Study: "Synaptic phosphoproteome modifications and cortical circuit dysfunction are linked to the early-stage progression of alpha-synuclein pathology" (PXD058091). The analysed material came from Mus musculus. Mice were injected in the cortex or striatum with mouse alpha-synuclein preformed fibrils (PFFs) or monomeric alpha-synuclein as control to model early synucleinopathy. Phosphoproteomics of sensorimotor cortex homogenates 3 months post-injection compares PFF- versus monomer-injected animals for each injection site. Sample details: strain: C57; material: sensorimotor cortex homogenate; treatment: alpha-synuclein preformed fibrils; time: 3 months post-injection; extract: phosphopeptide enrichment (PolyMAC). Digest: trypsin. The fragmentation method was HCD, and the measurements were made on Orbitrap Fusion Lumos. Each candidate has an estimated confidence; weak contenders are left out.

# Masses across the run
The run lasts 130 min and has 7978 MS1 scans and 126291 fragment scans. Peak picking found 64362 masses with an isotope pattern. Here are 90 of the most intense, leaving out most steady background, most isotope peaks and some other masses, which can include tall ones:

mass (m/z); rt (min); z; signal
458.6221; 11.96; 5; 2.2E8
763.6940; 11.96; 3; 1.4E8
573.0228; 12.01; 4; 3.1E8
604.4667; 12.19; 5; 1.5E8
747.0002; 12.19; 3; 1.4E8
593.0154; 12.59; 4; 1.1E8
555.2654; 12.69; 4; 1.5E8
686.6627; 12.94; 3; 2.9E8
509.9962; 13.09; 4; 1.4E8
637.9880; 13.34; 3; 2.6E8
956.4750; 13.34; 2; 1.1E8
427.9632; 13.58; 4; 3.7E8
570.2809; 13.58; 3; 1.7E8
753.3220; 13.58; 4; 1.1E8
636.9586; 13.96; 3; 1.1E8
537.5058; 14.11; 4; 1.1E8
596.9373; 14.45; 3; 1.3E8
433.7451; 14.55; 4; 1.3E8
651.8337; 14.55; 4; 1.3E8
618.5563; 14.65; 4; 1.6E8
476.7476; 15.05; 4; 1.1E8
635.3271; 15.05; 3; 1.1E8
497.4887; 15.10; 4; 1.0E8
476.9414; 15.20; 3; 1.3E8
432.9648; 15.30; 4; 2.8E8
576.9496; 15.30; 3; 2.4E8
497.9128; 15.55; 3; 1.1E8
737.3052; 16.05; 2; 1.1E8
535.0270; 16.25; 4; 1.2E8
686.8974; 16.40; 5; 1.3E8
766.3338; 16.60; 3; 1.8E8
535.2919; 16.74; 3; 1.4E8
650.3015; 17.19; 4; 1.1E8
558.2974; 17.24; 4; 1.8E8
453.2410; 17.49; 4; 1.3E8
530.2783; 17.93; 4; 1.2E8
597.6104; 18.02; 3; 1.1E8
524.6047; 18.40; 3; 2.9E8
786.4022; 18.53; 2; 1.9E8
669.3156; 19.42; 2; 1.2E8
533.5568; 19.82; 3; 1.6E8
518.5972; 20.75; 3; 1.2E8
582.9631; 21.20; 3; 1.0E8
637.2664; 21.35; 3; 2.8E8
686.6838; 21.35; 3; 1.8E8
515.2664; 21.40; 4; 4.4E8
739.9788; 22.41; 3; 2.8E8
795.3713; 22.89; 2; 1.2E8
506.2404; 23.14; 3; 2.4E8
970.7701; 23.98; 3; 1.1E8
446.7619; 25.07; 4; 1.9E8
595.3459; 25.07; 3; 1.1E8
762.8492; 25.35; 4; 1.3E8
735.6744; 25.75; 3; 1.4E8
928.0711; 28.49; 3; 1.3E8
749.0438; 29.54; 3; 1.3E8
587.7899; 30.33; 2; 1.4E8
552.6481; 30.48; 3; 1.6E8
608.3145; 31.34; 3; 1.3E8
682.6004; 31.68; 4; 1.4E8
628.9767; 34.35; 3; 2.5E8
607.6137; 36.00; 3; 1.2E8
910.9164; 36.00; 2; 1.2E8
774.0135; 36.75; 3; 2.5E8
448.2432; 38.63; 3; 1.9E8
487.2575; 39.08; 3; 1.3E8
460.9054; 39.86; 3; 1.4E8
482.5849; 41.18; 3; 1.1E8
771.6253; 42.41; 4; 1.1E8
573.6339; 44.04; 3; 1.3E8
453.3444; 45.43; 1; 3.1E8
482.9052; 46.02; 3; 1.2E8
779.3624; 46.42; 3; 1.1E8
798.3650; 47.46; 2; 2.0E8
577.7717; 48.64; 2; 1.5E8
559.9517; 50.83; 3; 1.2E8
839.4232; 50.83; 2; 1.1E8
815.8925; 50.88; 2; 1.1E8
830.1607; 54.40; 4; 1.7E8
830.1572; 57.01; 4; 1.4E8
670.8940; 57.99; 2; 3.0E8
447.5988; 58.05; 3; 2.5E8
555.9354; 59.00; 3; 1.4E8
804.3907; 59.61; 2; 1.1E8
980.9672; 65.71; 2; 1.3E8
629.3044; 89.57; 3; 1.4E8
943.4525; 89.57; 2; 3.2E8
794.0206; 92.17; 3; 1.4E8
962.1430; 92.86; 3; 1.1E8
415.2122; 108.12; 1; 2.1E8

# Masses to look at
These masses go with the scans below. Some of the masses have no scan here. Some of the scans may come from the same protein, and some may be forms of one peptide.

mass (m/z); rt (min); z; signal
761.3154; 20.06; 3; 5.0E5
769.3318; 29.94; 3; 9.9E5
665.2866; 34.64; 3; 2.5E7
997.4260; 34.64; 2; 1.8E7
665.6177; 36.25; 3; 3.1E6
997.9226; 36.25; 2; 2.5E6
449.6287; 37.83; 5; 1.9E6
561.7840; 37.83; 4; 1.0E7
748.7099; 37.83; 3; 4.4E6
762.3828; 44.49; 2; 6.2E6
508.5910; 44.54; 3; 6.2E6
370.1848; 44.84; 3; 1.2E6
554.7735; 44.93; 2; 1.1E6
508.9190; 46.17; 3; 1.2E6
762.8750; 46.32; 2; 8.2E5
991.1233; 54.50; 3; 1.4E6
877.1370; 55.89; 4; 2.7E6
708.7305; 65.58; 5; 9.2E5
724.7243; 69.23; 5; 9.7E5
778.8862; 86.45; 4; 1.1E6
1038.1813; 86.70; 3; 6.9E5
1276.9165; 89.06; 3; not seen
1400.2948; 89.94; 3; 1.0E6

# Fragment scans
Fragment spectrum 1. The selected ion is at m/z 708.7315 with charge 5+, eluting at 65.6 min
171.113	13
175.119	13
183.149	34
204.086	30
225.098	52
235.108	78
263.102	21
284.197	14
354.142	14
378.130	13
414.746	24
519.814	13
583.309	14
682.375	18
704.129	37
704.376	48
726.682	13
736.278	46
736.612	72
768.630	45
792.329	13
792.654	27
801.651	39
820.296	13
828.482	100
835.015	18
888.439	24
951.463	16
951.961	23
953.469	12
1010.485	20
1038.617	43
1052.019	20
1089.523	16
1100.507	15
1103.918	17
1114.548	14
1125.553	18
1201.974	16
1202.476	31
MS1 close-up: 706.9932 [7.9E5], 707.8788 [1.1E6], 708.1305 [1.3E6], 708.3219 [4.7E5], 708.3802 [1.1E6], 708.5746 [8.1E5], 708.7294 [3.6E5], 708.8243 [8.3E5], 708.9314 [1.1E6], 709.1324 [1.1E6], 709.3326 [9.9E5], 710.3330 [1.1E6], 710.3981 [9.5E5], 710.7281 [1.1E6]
Annotation:
b2 225.098
b3 354.142
y7++ 414.746
y9++ 519.814
internal-PDKIE 583.309
internal-PDKIEV 682.375
b21+++ 736.278
b21+++ 13C 736.612
b22+++ 768.630
b23+++ 801.651
b16++ 820.296
y7 828.482
y9 1038.617
b21++ 1103.918
b23++ 1201.974
b23++ 13C 1202.476
First choice: SHETDGGSAHGDEEDDGPHFEPVVPLPDKIEVK
ID confidence: fairly confident
From: E3 SUMO-protein ligase RanBP2 (Ranbp2, Q9ERU9)

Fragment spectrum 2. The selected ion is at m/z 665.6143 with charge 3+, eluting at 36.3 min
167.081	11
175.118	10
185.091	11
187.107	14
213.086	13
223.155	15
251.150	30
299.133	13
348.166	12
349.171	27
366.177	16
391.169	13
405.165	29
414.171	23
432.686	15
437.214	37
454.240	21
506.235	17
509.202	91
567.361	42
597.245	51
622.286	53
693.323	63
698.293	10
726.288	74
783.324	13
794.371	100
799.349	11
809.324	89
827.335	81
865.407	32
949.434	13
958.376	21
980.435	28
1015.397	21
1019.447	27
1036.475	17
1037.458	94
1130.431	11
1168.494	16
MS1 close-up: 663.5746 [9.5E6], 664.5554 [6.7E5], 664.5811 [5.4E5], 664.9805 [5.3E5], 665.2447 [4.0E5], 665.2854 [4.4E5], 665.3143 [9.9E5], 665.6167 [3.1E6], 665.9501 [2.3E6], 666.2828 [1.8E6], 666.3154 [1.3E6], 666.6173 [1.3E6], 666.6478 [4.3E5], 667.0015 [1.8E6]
Annotation:
a2 223.155
b2 251.150
b3-H2O 348.166
y3 349.171
b3 366.177
b7-H2O++ 405.165
b7++ 414.171
b4 437.214
y4 509.202
b5 597.245
y5 622.286
y6 693.323
a6 698.293
b6 726.288
y7 794.371
b7-H2O 809.324
b7 827.335
y8 865.407
b8 958.376
y9 980.435
b9 1015.397
y10-H2O 1019.447
y10 1037.458
b10 1130.431
y11 1168.494
First choice: HLDAC(cam)ETMGN(deam)ATAIC(cam)SDK
ID confidence: confident
From: Plasma membrane calcium-transporting ATPase 2 (Atp2b2, Q9R0K7) (or a close relative)

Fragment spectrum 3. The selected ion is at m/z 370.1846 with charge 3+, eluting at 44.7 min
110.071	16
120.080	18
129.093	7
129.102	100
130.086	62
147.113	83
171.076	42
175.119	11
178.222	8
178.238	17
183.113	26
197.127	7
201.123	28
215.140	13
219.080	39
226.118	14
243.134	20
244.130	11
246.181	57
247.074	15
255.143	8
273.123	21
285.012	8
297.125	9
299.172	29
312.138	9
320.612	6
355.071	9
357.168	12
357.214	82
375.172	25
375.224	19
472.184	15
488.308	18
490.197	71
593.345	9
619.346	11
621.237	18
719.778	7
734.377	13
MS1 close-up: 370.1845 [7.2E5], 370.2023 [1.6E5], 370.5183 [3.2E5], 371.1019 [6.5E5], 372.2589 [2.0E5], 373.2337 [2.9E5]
Annotation:
y1-H2O 129.102
y1-NH3 130.086
y1 147.113
internal-LE-CO 215.140
a2 219.080
internal-LE 243.134
internal-KD 244.130
y2 246.181
b2 247.074
y3-H2O 357.214
b3 375.172
y3 375.224
b4-H2O 472.184
y4 488.308
b4 490.197
y5 619.346
b5 621.237
y6 734.377
First choice: DMKDMLEVK
ID confidence: confident
From: ERC protein 2 (Erc2, Q6PH08)

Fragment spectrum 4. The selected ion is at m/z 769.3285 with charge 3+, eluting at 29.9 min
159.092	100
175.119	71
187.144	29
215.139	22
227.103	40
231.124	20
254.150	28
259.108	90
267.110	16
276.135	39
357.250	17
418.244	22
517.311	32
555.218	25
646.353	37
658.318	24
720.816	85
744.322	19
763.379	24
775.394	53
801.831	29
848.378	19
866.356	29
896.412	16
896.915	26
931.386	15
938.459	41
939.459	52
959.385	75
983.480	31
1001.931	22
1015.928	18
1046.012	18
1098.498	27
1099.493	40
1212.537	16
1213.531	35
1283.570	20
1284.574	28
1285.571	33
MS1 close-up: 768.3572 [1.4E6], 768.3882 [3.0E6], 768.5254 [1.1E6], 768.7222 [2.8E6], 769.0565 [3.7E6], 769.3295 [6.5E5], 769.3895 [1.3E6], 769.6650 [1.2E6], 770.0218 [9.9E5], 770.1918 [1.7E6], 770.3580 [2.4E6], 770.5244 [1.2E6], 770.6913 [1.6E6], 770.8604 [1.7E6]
Annotation:
imm. W 159.092
y2 276.135
b5 555.218
b13++ 744.322
b14++ 801.831
b7 848.378
b15++ 866.356
b17++ 959.385
b18++ 1015.928
First choice: SQHSN(deam)HRPSPDQDDEEGIWA
ID confidence: leaning
Alternative assignments: SQ(deam)HSNHRPSPDQDDEEGIWA (doubtful)
Positional isomers that this scan does not fully resolve.
From: ERC protein 2 (Erc2, Q6PH08)

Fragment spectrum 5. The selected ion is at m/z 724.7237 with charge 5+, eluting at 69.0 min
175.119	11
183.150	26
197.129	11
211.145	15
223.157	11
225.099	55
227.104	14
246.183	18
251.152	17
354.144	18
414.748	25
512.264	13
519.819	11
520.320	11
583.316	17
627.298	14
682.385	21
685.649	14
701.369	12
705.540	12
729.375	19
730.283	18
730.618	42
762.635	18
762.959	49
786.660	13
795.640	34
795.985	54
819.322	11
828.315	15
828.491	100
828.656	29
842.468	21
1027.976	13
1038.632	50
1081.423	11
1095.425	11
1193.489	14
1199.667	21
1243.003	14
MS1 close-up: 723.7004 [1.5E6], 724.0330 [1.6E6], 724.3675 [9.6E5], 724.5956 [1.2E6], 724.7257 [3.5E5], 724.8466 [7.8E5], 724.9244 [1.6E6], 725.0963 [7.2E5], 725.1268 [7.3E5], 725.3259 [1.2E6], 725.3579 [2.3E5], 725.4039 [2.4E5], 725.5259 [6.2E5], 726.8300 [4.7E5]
Annotation:
b2 225.099
y2 246.183
b3 354.144
y7++ 414.748
y9++ 519.819
y9++ 13C 520.320
internal-PDKIE 583.316
internal-PDKIEV 682.385
b23+++ 828.315
y7 828.491
b23+++ 13C 828.656
y9 1038.632
First choice: SHETDGGS(ph)AHGDEEDDGPHFEPVVPLPDKIEVK
ID confidence: doubtful
Alternative assignments: SHET(ph)DGGSAHGDEEDDGPHFEPVVPLPDKIEVK (doubtful)
Positional isomers that this scan does not fully resolve.
From: E3 SUMO-protein ligase RanBP2 (Ranbp2, Q9ERU9), if the peptide is right

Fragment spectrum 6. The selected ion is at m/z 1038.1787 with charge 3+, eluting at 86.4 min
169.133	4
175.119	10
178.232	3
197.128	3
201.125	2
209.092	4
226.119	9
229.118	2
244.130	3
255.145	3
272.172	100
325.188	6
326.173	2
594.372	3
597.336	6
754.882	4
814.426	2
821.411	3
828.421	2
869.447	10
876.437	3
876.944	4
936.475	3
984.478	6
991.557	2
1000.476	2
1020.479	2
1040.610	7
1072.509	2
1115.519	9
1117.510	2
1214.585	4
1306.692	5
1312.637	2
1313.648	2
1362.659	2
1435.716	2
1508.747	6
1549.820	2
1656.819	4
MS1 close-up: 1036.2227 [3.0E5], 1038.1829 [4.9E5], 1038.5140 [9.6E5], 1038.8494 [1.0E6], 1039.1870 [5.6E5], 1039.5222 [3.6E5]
Annotation:
internal-PV-CO 169.133
y1 175.119
internal-PV 197.128
internal-LS 201.125
b2-H2O 226.119
internal-LD 229.118
b2 244.130
y2-NH3 255.145
y2 272.172
internal-PVQ 325.188
internal-PLD 326.173
internal-PVQIR 594.372
y5 597.336
y8 869.447
b15++ 876.437
b15++ 13C 876.944
y9 984.478
y10 1115.519
y11 1214.585
b13 1549.820
First choice: DKPVQIRPWNLSDSDFVMDGSQPLDPR
ID confidence: fairly confident
From: Cytoplasmic polyadenylation element-binding protein 3 (Cpeb3, Q7TN99) (or a close relative)

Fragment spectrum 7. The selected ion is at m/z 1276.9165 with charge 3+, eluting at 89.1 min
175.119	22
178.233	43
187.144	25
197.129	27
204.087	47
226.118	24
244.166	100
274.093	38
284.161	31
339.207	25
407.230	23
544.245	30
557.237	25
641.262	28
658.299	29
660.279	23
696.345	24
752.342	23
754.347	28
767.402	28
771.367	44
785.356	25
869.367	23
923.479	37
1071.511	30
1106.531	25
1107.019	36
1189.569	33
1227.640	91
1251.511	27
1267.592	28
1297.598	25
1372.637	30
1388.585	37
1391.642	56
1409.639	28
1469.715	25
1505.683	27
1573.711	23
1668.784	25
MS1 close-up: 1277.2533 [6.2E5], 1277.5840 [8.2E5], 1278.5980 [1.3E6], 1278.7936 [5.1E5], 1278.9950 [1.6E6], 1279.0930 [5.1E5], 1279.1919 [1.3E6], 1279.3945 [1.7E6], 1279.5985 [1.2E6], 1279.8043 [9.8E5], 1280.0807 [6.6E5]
Annotation:
b2-H3PO4 197.129
y2 244.166
b3-H3PO4 284.161
y3 407.230
b5-H3PO4 544.245
b6-H3PO4 658.299
y6 696.345
y7 767.402
b7-H3PO4 771.367
y9 923.479
y21++ 1106.531
y11 1189.569
y26++ 1372.637
b25++ 1388.585
y13 1391.642
First choice: T(ph)LSMENIQSLNAAYATSGPMYLSDHEGVASTTYPK picked at isotope +1
ID confidence: tentative
Alternative assignments: TLS(ph)MENIQSLNAAYATSGPMYLSDHEGVASTTYPK picked at isotope +1 (doubtful)
Positional isomers that this scan does not fully resolve.
From: ERC protein 2 (Erc2, Q6PH08), if the peptide is right

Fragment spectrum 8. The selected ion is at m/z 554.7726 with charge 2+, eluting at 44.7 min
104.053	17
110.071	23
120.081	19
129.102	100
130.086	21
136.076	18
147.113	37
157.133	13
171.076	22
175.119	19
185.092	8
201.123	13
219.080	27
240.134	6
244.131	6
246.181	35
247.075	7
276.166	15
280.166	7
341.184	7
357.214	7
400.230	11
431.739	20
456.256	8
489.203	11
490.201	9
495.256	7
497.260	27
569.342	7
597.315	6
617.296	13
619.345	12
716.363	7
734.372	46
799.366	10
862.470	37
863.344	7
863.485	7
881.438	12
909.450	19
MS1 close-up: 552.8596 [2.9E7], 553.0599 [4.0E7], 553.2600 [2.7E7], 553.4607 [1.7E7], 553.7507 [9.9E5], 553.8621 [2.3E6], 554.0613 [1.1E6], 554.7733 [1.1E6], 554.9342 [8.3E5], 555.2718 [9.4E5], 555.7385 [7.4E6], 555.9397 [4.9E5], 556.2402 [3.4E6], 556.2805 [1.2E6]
The same neutral mass as scan 3, in a different charge state and at about the same time. The peaks in common include that scan's b2, b4, y1, y2, y5 and y6.
Annotation:
imm. M 104.053
y1-H2O 129.102
y1-NH3 130.086
y1 147.113
a2 219.080
internal-KD 244.131
y2 246.181
b2 247.075
y3-H2O 357.214
y7++ 431.739
internal-DMLE 489.203
b4 490.201
y8++ 497.260
y5 619.345
y6-H2O 716.363
y6 734.372
y7 862.470
First choice: DMKDMLEVK
ID confidence: confident
From: ERC protein 2 (Erc2, Q6PH08)

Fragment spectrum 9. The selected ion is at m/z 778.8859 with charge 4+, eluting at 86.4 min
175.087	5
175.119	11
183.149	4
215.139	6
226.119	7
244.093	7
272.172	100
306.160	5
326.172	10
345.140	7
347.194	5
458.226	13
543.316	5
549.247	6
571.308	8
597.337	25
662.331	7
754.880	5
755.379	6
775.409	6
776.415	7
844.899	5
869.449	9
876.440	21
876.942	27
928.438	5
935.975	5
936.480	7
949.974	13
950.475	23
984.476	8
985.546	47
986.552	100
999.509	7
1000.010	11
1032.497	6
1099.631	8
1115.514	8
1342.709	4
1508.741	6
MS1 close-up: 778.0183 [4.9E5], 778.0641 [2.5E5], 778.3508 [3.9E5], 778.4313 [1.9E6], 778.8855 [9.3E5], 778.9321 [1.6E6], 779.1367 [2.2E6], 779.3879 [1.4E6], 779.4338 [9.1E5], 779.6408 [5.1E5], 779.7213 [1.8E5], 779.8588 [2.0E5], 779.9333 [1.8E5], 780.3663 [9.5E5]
The same neutral mass as scan 6, in a different charge state and at about the same time. Shared peaks include scan 6's b15++, y1, y2, y5, y8, y9 and y10.
Annotation:
y1 175.119
b2-H2O 226.119
y2 272.172
internal-PLD 326.172
y5 597.337
b13++ 775.409
y8 869.449
b15++ 876.440
b15++ 13C 876.942
b16++ 949.974
b16++ 13C 950.475
y9 984.476
b17++ 999.509
b17++ 13C 1000.010
y10 1115.514
First choice: DKPVQIRPWNLSDSDFVMDGSQPLDPR
ID confidence: fairly confident
From: Cytoplasmic polyadenylation element-binding protein 3 (Cpeb3, Q7TN99) (or a close relative)
Probable second peptide in the scan: LTDQLPLIIVC(cam)DR (2+), giving b2 215.139, b4 458.226, y4 549.247, b5 571.308, y5 662.331, y8 985.546

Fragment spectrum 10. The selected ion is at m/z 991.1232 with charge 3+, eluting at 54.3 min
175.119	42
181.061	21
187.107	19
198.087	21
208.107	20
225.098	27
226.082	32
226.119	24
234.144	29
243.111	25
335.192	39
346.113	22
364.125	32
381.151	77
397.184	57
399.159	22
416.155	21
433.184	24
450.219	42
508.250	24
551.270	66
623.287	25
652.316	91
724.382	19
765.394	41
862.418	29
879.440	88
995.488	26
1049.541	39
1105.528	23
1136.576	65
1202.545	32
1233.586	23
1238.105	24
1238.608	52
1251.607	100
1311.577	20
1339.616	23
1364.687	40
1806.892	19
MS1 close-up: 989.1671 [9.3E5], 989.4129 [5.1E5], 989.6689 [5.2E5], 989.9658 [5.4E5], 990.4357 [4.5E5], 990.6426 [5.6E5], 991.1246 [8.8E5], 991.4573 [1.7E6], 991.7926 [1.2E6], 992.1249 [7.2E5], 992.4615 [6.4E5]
Annotation:
b2-H2O 225.098
b2-NH3 226.082
y2 234.144
b2 243.111
y3 335.192
b4-H2O 399.159
y4 450.219
y5 551.270
y6 652.316
y7 765.394
y8-NH3 862.418
y8 879.440
y10 1049.541
y11 1136.576
b23-NH3++ 1202.545
y12-H2O 1233.586
y12 1251.607
y13 1364.687
First choice: QNSSPPS(ph)SLNKNN(deam)SAIDSGINLTTDTSK
ID confidence: doubtful
Alternative assignments: QNSSPPS(ph)SLNKN(deam)NSAIDSGINLTTDTSK (doubtful); QNSSPPS(ph)SLN(deam)KNNSAIDSGINLTTDTSK (doubtful); QNSS(ph)PPSSLNKNNSAIDSGINLTTDTSK picked at isotope +1 (doubtful)
From: Plasma membrane calcium-transporting ATPase 2 (Atp2b2, Q9R0K7), if the peptide is right

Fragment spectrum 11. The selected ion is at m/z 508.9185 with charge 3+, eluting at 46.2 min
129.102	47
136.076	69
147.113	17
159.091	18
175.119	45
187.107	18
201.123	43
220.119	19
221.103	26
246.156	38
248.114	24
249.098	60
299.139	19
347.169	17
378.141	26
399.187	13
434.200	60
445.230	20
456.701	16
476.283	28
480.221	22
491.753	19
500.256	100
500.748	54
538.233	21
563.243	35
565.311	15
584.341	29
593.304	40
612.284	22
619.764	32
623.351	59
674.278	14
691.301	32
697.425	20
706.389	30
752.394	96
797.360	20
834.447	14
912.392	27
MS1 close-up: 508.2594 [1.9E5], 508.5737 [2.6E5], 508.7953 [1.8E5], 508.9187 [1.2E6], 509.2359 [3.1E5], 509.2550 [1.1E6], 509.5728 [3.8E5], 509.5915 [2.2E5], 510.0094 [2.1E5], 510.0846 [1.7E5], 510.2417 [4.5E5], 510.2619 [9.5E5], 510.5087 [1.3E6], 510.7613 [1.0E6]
Annotation:
y1 175.119
a2 201.123
y3 347.169
y4 434.200
b4 480.221
y5 563.243
a5 565.311
b5 593.304
y6-NH3 674.278
y6 691.301
b6 706.389
b7 834.447
First choice: DLNHLLQQESGN(deam)R
ID confidence: confident
From: ERC protein 2 (Erc2, Q6PH08)

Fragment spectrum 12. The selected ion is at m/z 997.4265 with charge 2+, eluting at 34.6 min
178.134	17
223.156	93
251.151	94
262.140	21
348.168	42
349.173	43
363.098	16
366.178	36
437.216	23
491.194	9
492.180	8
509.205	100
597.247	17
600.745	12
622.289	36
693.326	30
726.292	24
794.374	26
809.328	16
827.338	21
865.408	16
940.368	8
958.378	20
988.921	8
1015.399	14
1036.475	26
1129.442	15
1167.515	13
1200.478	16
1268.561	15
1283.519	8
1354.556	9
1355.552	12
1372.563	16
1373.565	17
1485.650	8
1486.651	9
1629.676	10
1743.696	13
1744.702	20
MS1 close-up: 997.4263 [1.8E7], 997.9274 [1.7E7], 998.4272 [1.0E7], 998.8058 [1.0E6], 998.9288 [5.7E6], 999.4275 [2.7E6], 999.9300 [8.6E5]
Against scan 2, this peptide measures about 0.98 Da lighter. The peaks in common include scan 2's b8, b9, y3, y4, y5, y6, y7 and y8. Moved by the same mass: that scan's b10 to 1129.442, y10 to 1036.475, y11 to 1167.515.
Annotation:
a2 223.156
b2 251.151
y2 262.140
b3-H2O 348.168
y3 349.173
internal-C(cam)SD 363.098
b3 366.178
b4 437.216
y4-H2O 491.194
y4-NH3 492.180
y4 509.205
b5 597.247
b11++ 600.745
y5 622.289
y6 693.326
b6 726.292
y7 794.374
b7-H2O 809.328
b7 827.338
y8 865.408
b8-H2O 940.368
b8 958.378
parent-NH3++ 988.921
b9 1015.399
y10 1036.475
b10 1129.442
y11 1167.515
b11 1200.478
y12 1268.561
b12-H2O 1283.519
b13-H2O 1354.556
b13-H2O 13C 1355.552
b13 1372.563
b13 13C 1373.565
b14 1485.650
b14 13C 1486.651
y16 1743.696
y16 13C 1744.702
First choice: HLDAC(cam)ETMGNATAIC(cam)SDK
ID confidence: confident
From: Plasma membrane calcium-transporting ATPase 2 (Atp2b2, Q9R0K7) (or a close relative)

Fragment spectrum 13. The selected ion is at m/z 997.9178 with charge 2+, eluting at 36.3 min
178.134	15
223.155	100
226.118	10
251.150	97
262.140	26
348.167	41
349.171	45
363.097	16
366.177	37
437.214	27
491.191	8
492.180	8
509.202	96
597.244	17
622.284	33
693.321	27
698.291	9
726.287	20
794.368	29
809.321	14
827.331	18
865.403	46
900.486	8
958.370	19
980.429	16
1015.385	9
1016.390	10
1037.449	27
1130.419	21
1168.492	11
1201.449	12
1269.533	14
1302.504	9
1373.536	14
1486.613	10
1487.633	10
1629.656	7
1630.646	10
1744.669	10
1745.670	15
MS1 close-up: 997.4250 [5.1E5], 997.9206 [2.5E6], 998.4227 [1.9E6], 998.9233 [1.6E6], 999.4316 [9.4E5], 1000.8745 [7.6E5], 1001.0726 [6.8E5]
Same neutral mass as scan 2, in a different charge state and at about the same time. The peaks in common include that scan's y4, y5, y6, y7, y8, y9, y10 and y11.
Annotation:
a2 223.155
b2 251.150
y2 262.140
b3-H2O 348.167
y3 349.171
internal-C(cam)SD 363.097
b3 366.177
b4 437.214
y4-H2O 491.191
y4-NH3 492.180
y4 509.202
b5 597.244
y5 622.284
y6 693.321
a6 698.291
b6 726.287
y7 794.368
b7-H2O 809.321
b7 827.331
y8 865.403
b8 958.370
y9 980.429
b9 1015.385
b9 13C 1016.390
y10 1037.449
b10 1130.419
y11 1168.492
b11 1201.449
y12 1269.533
b12 1302.504
b13 1373.536
b14 1486.613
y15 1629.656
y15 13C 1630.646
y16 1744.669
y16 13C 1745.670
First choice: HLDAC(cam)ETMGN(deam)ATAIC(cam)SDK
ID confidence: confident
From: Plasma membrane calcium-transporting ATPase 2 (Atp2b2, Q9R0K7) (or a close relative)

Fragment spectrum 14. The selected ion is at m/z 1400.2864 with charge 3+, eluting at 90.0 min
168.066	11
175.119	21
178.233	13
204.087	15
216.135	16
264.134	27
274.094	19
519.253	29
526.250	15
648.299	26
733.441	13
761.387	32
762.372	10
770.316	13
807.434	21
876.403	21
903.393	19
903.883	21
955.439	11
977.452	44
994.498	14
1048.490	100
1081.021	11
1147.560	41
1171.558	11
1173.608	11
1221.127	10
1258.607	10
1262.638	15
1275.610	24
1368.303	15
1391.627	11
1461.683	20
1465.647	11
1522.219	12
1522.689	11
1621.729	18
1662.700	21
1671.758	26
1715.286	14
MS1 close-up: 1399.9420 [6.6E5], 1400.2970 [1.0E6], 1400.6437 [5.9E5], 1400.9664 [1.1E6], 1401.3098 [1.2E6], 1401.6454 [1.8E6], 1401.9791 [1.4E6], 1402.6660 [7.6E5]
Annotation:
y1 175.119
y4 519.253
internal-PALED 526.250
y5 648.299
y6 761.387
b7-NH3 770.316
y7 876.403
b9 955.439
y8 977.452
y9 1048.490
y10 1147.560
y11-NH3 1258.607
y11 1275.610
y12 1461.683
y13 1621.729
First choice: IEENAETPALEDSLSS(ph)PLESQQQC(cam)WQVATDIENTER picked at isotope +1
ID confidence: tentative
Alternative assignments: IEENAETPALEDSLSSPLES(ph)QQQC(cam)WQVATDIENTER picked at isotope +1 (doubtful); IEENAETPALEDSLS(ph)SPLESQQQC(cam)WQVATDIENTER picked at isotope +1 (doubtful); IEENAETPALEDS(ph)LSSPLESQQQC(cam)WQVATDIENTER picked at isotope +1 (doubtful)
Positional isomers that this scan does not fully resolve.
From: Regulator of G-protein signaling 7-binding protein (Rgs7bp, Q8BQP9)

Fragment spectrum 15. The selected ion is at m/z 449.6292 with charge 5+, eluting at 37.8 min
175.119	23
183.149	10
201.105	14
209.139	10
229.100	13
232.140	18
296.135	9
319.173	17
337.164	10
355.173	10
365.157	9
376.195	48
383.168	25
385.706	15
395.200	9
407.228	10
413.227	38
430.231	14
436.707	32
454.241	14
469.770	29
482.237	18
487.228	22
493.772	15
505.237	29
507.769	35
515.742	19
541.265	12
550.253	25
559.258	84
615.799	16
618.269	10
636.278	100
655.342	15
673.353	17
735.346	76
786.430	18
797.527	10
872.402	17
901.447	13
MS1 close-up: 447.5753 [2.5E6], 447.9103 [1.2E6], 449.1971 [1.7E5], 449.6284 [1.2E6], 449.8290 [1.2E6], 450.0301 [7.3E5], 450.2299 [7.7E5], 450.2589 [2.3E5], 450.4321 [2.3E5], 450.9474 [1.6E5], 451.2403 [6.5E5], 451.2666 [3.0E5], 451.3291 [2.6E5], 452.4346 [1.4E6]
Annotation:
y1 175.119
internal-PM-CO 201.105
internal-PM 229.100
y2 232.140
internal-GTH 296.135
y3 319.173
y4 376.195
internal-SGTH 383.168
b7++ 385.706
b4 430.231
y8++ 436.707
y9++ 487.228
y5 505.237
b9++ 507.769
y10++ 515.742
y11-H2O++ 550.253
y11++ 559.258
y12++ 615.799
y6-H2O 618.269
y6 636.278
b6-H2O 655.342
b6 673.353
y7 735.346
y8 872.402
b8 901.447
First choice: KSVDKDPMLLSGTHVMEGSGR
ID confidence: confident
From: Plasma membrane calcium-transporting ATPase 2 (Atp2b2, Q9R0K7)

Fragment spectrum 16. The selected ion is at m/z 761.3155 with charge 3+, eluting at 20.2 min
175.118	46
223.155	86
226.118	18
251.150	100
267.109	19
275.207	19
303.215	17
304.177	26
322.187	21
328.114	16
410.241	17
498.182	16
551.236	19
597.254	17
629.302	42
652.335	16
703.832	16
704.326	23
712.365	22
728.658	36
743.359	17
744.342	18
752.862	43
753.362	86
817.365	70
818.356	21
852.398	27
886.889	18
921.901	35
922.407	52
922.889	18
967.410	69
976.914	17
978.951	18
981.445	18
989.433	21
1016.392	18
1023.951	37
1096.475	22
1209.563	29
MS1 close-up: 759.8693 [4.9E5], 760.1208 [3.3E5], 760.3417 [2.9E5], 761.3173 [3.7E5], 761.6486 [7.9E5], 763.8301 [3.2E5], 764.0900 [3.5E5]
Annotation:
y1 175.118
a2 223.155
b2 251.150
b3-H2O 304.177
b3 322.187
b5-H3PO4 551.236
y5 629.302
y12++ 704.326
parent-H3PO4+++ 728.658
y6 744.342
y14++ 817.365
y17-H3PO4++ 967.410
y9 989.433
y17++ 1016.392
y18-H3PO4++ 1023.951
First choice: HLAC(cam)S(ph)PERFDASSDSETHR
ID confidence: confident
From: Centrosomal protein of 97 kDa (Cep97, Q9CZ62)

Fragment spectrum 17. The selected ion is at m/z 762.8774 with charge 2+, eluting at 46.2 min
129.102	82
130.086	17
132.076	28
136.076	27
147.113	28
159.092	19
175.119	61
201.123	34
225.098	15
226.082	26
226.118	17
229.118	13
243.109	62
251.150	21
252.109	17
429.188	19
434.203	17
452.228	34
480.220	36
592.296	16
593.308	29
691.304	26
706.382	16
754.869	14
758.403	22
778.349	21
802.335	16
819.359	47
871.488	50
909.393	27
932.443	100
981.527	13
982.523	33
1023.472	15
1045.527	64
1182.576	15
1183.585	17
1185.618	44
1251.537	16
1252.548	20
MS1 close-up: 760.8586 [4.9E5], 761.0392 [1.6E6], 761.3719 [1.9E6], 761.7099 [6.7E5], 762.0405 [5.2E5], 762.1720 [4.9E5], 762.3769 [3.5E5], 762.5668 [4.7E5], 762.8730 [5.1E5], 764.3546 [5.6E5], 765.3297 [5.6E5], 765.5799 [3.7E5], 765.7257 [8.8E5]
Same neutral mass as scan 11, in a different charge state and at about the same time. Recurring here: scan 11's b4, b5, b6, y1, y4 and y6.
Annotation:
y1 175.119
a2 201.123
b2 229.118
y4 434.203
a4 452.228
b4 480.220
b5 593.308
y6 691.304
b6 706.382
y7-NH3 802.335
y7 819.359
y8 932.443
y9 1045.527
y10 1182.576
y10 13C 1183.585
First choice: DLNHLLQQESGN(deam)R
ID confidence: confident
From: ERC protein 2 (Erc2, Q6PH08)

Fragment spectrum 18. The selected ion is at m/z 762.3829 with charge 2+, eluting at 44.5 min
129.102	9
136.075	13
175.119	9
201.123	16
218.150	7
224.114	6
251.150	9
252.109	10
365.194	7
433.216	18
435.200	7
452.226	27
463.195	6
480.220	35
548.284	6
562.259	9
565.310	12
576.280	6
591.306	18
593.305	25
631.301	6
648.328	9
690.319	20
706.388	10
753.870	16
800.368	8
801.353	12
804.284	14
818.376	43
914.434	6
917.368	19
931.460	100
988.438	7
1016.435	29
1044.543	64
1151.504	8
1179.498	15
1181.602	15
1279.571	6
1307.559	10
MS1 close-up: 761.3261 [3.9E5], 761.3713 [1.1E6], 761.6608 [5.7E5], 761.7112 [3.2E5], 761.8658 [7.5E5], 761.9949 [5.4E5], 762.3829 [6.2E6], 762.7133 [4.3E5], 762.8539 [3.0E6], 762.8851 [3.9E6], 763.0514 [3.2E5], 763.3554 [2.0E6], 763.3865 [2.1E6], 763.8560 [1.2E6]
Compared with scan 11, the neutral mass is about 0.98 Da lighter. Shared peaks include scan 11's b4, b5, b6 and y1. Shifted by that mass: scan 11's y4 to 433.216, y5 to 562.259, y6 to 690.319.
Annotation:
y1 175.119
a2 201.123
internal-NH-CO 224.114
internal-HL 251.150
internal-NH 252.109
internal-LNH 365.194
y4 433.216
a4 452.226
b4-NH3 463.195
b4 480.220
y5 562.259
a5 565.310
b5-NH3 576.280
y10++ 591.306
b5 593.305
y11++ 648.328
y6 690.319
b6 706.388
parent-NH3++ 753.870
y7-H2O 800.368
y7-NH3 801.353
y7 818.376
y8-NH3 914.434
y8 931.460
y9 1044.543
y10 1181.602
First choice: DLNHLLQQESGNR
ID confidence: confident
From: ERC protein 2 (Erc2, Q6PH08)

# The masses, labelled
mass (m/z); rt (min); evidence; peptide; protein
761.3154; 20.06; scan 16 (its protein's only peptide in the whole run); HLAC(cam)S(ph)PERFDASSDSETHR; Cep97 (rests on one peptide)
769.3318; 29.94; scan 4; SQHSN(deam)HRPSPDQDDEEGIWA (site uncertain); Erc2
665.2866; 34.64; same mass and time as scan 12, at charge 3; HLDAC(cam)ETMGNATAIC(cam)SDK; Atp2b2 (or a close relative)
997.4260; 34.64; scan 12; HLDAC(cam)ETMGNATAIC(cam)SDK; Atp2b2 (or a close relative)
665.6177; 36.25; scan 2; HLDAC(cam)ETMGN(deam)ATAIC(cam)SDK; Atp2b2 (or a close relative)
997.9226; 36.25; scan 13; HLDAC(cam)ETMGN(deam)ATAIC(cam)SDK; Atp2b2 (or a close relative)
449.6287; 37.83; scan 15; KSVDKDPMLLSGTHVMEGSGR; Atp2b2
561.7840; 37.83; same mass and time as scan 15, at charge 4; KSVDKDPMLLSGTHVMEGSGR; Atp2b2
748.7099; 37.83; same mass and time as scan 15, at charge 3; KSVDKDPMLLSGTHVMEGSGR; Atp2b2
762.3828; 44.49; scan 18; DLNHLLQQESGNR; Erc2
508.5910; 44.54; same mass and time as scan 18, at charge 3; DLNHLLQQESGNR; Erc2
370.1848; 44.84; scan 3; DMKDMLEVK; Erc2
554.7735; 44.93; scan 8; DMKDMLEVK; Erc2
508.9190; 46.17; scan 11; DLNHLLQQESGN(deam)R; Erc2
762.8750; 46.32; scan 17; DLNHLLQQESGN(deam)R; Erc2
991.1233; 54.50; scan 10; QNSSPPS(ph)SLNKNN(deam)SAIDSGINLTTDTSK (only a guess); Atp2b2, if the peptide is right
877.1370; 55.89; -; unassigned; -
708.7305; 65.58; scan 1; SHETDGGSAHGDEEDDGPHFEPVVPLPDKIEVK; Ranbp2
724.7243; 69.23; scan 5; SHETDGGS(ph)AHGDEEDDGPHFEPVVPLPDKIEVK (only a guess); Ranbp2, if the peptide is right
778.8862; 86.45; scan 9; DKPVQIRPWNLSDSDFVMDGSQPLDPR; Cpeb3 (or a close relative)
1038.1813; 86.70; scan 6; DKPVQIRPWNLSDSDFVMDGSQPLDPR; Cpeb3 (or a close relative)
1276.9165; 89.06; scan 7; T(ph)LSMENIQSLNAAYATSGPMYLSDHEGVASTTYPK picked at isotope +1 (uncertain); Erc2, if the peptide is right
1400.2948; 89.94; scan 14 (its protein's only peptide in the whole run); IEENAETPALEDSLSS(ph)PLESQQQC(cam)WQVATDIENTER picked at isotope +1 (site uncertain); Rgs7bp (rests on one peptide)

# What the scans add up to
- Scans 2, 12, 13 and 15: 2 peptides of Plasma membrane calcium-transporting ATPase 2 (Atp2b2, Q9R0K7). These scans cover residues 250-270 and 438-455 of its 1198 residues. 1 of the peptides could also come from a close relative. Scan 10 may belong here too.
- Scans 3, 4, 8, 11, 17 and 18: 3 peptides of ERC protein 2 (Erc2, Q6PH08). These scans cover residues 237-249, 529-537 and 938-957 of its 957 residues. Scan 7 may belong here too.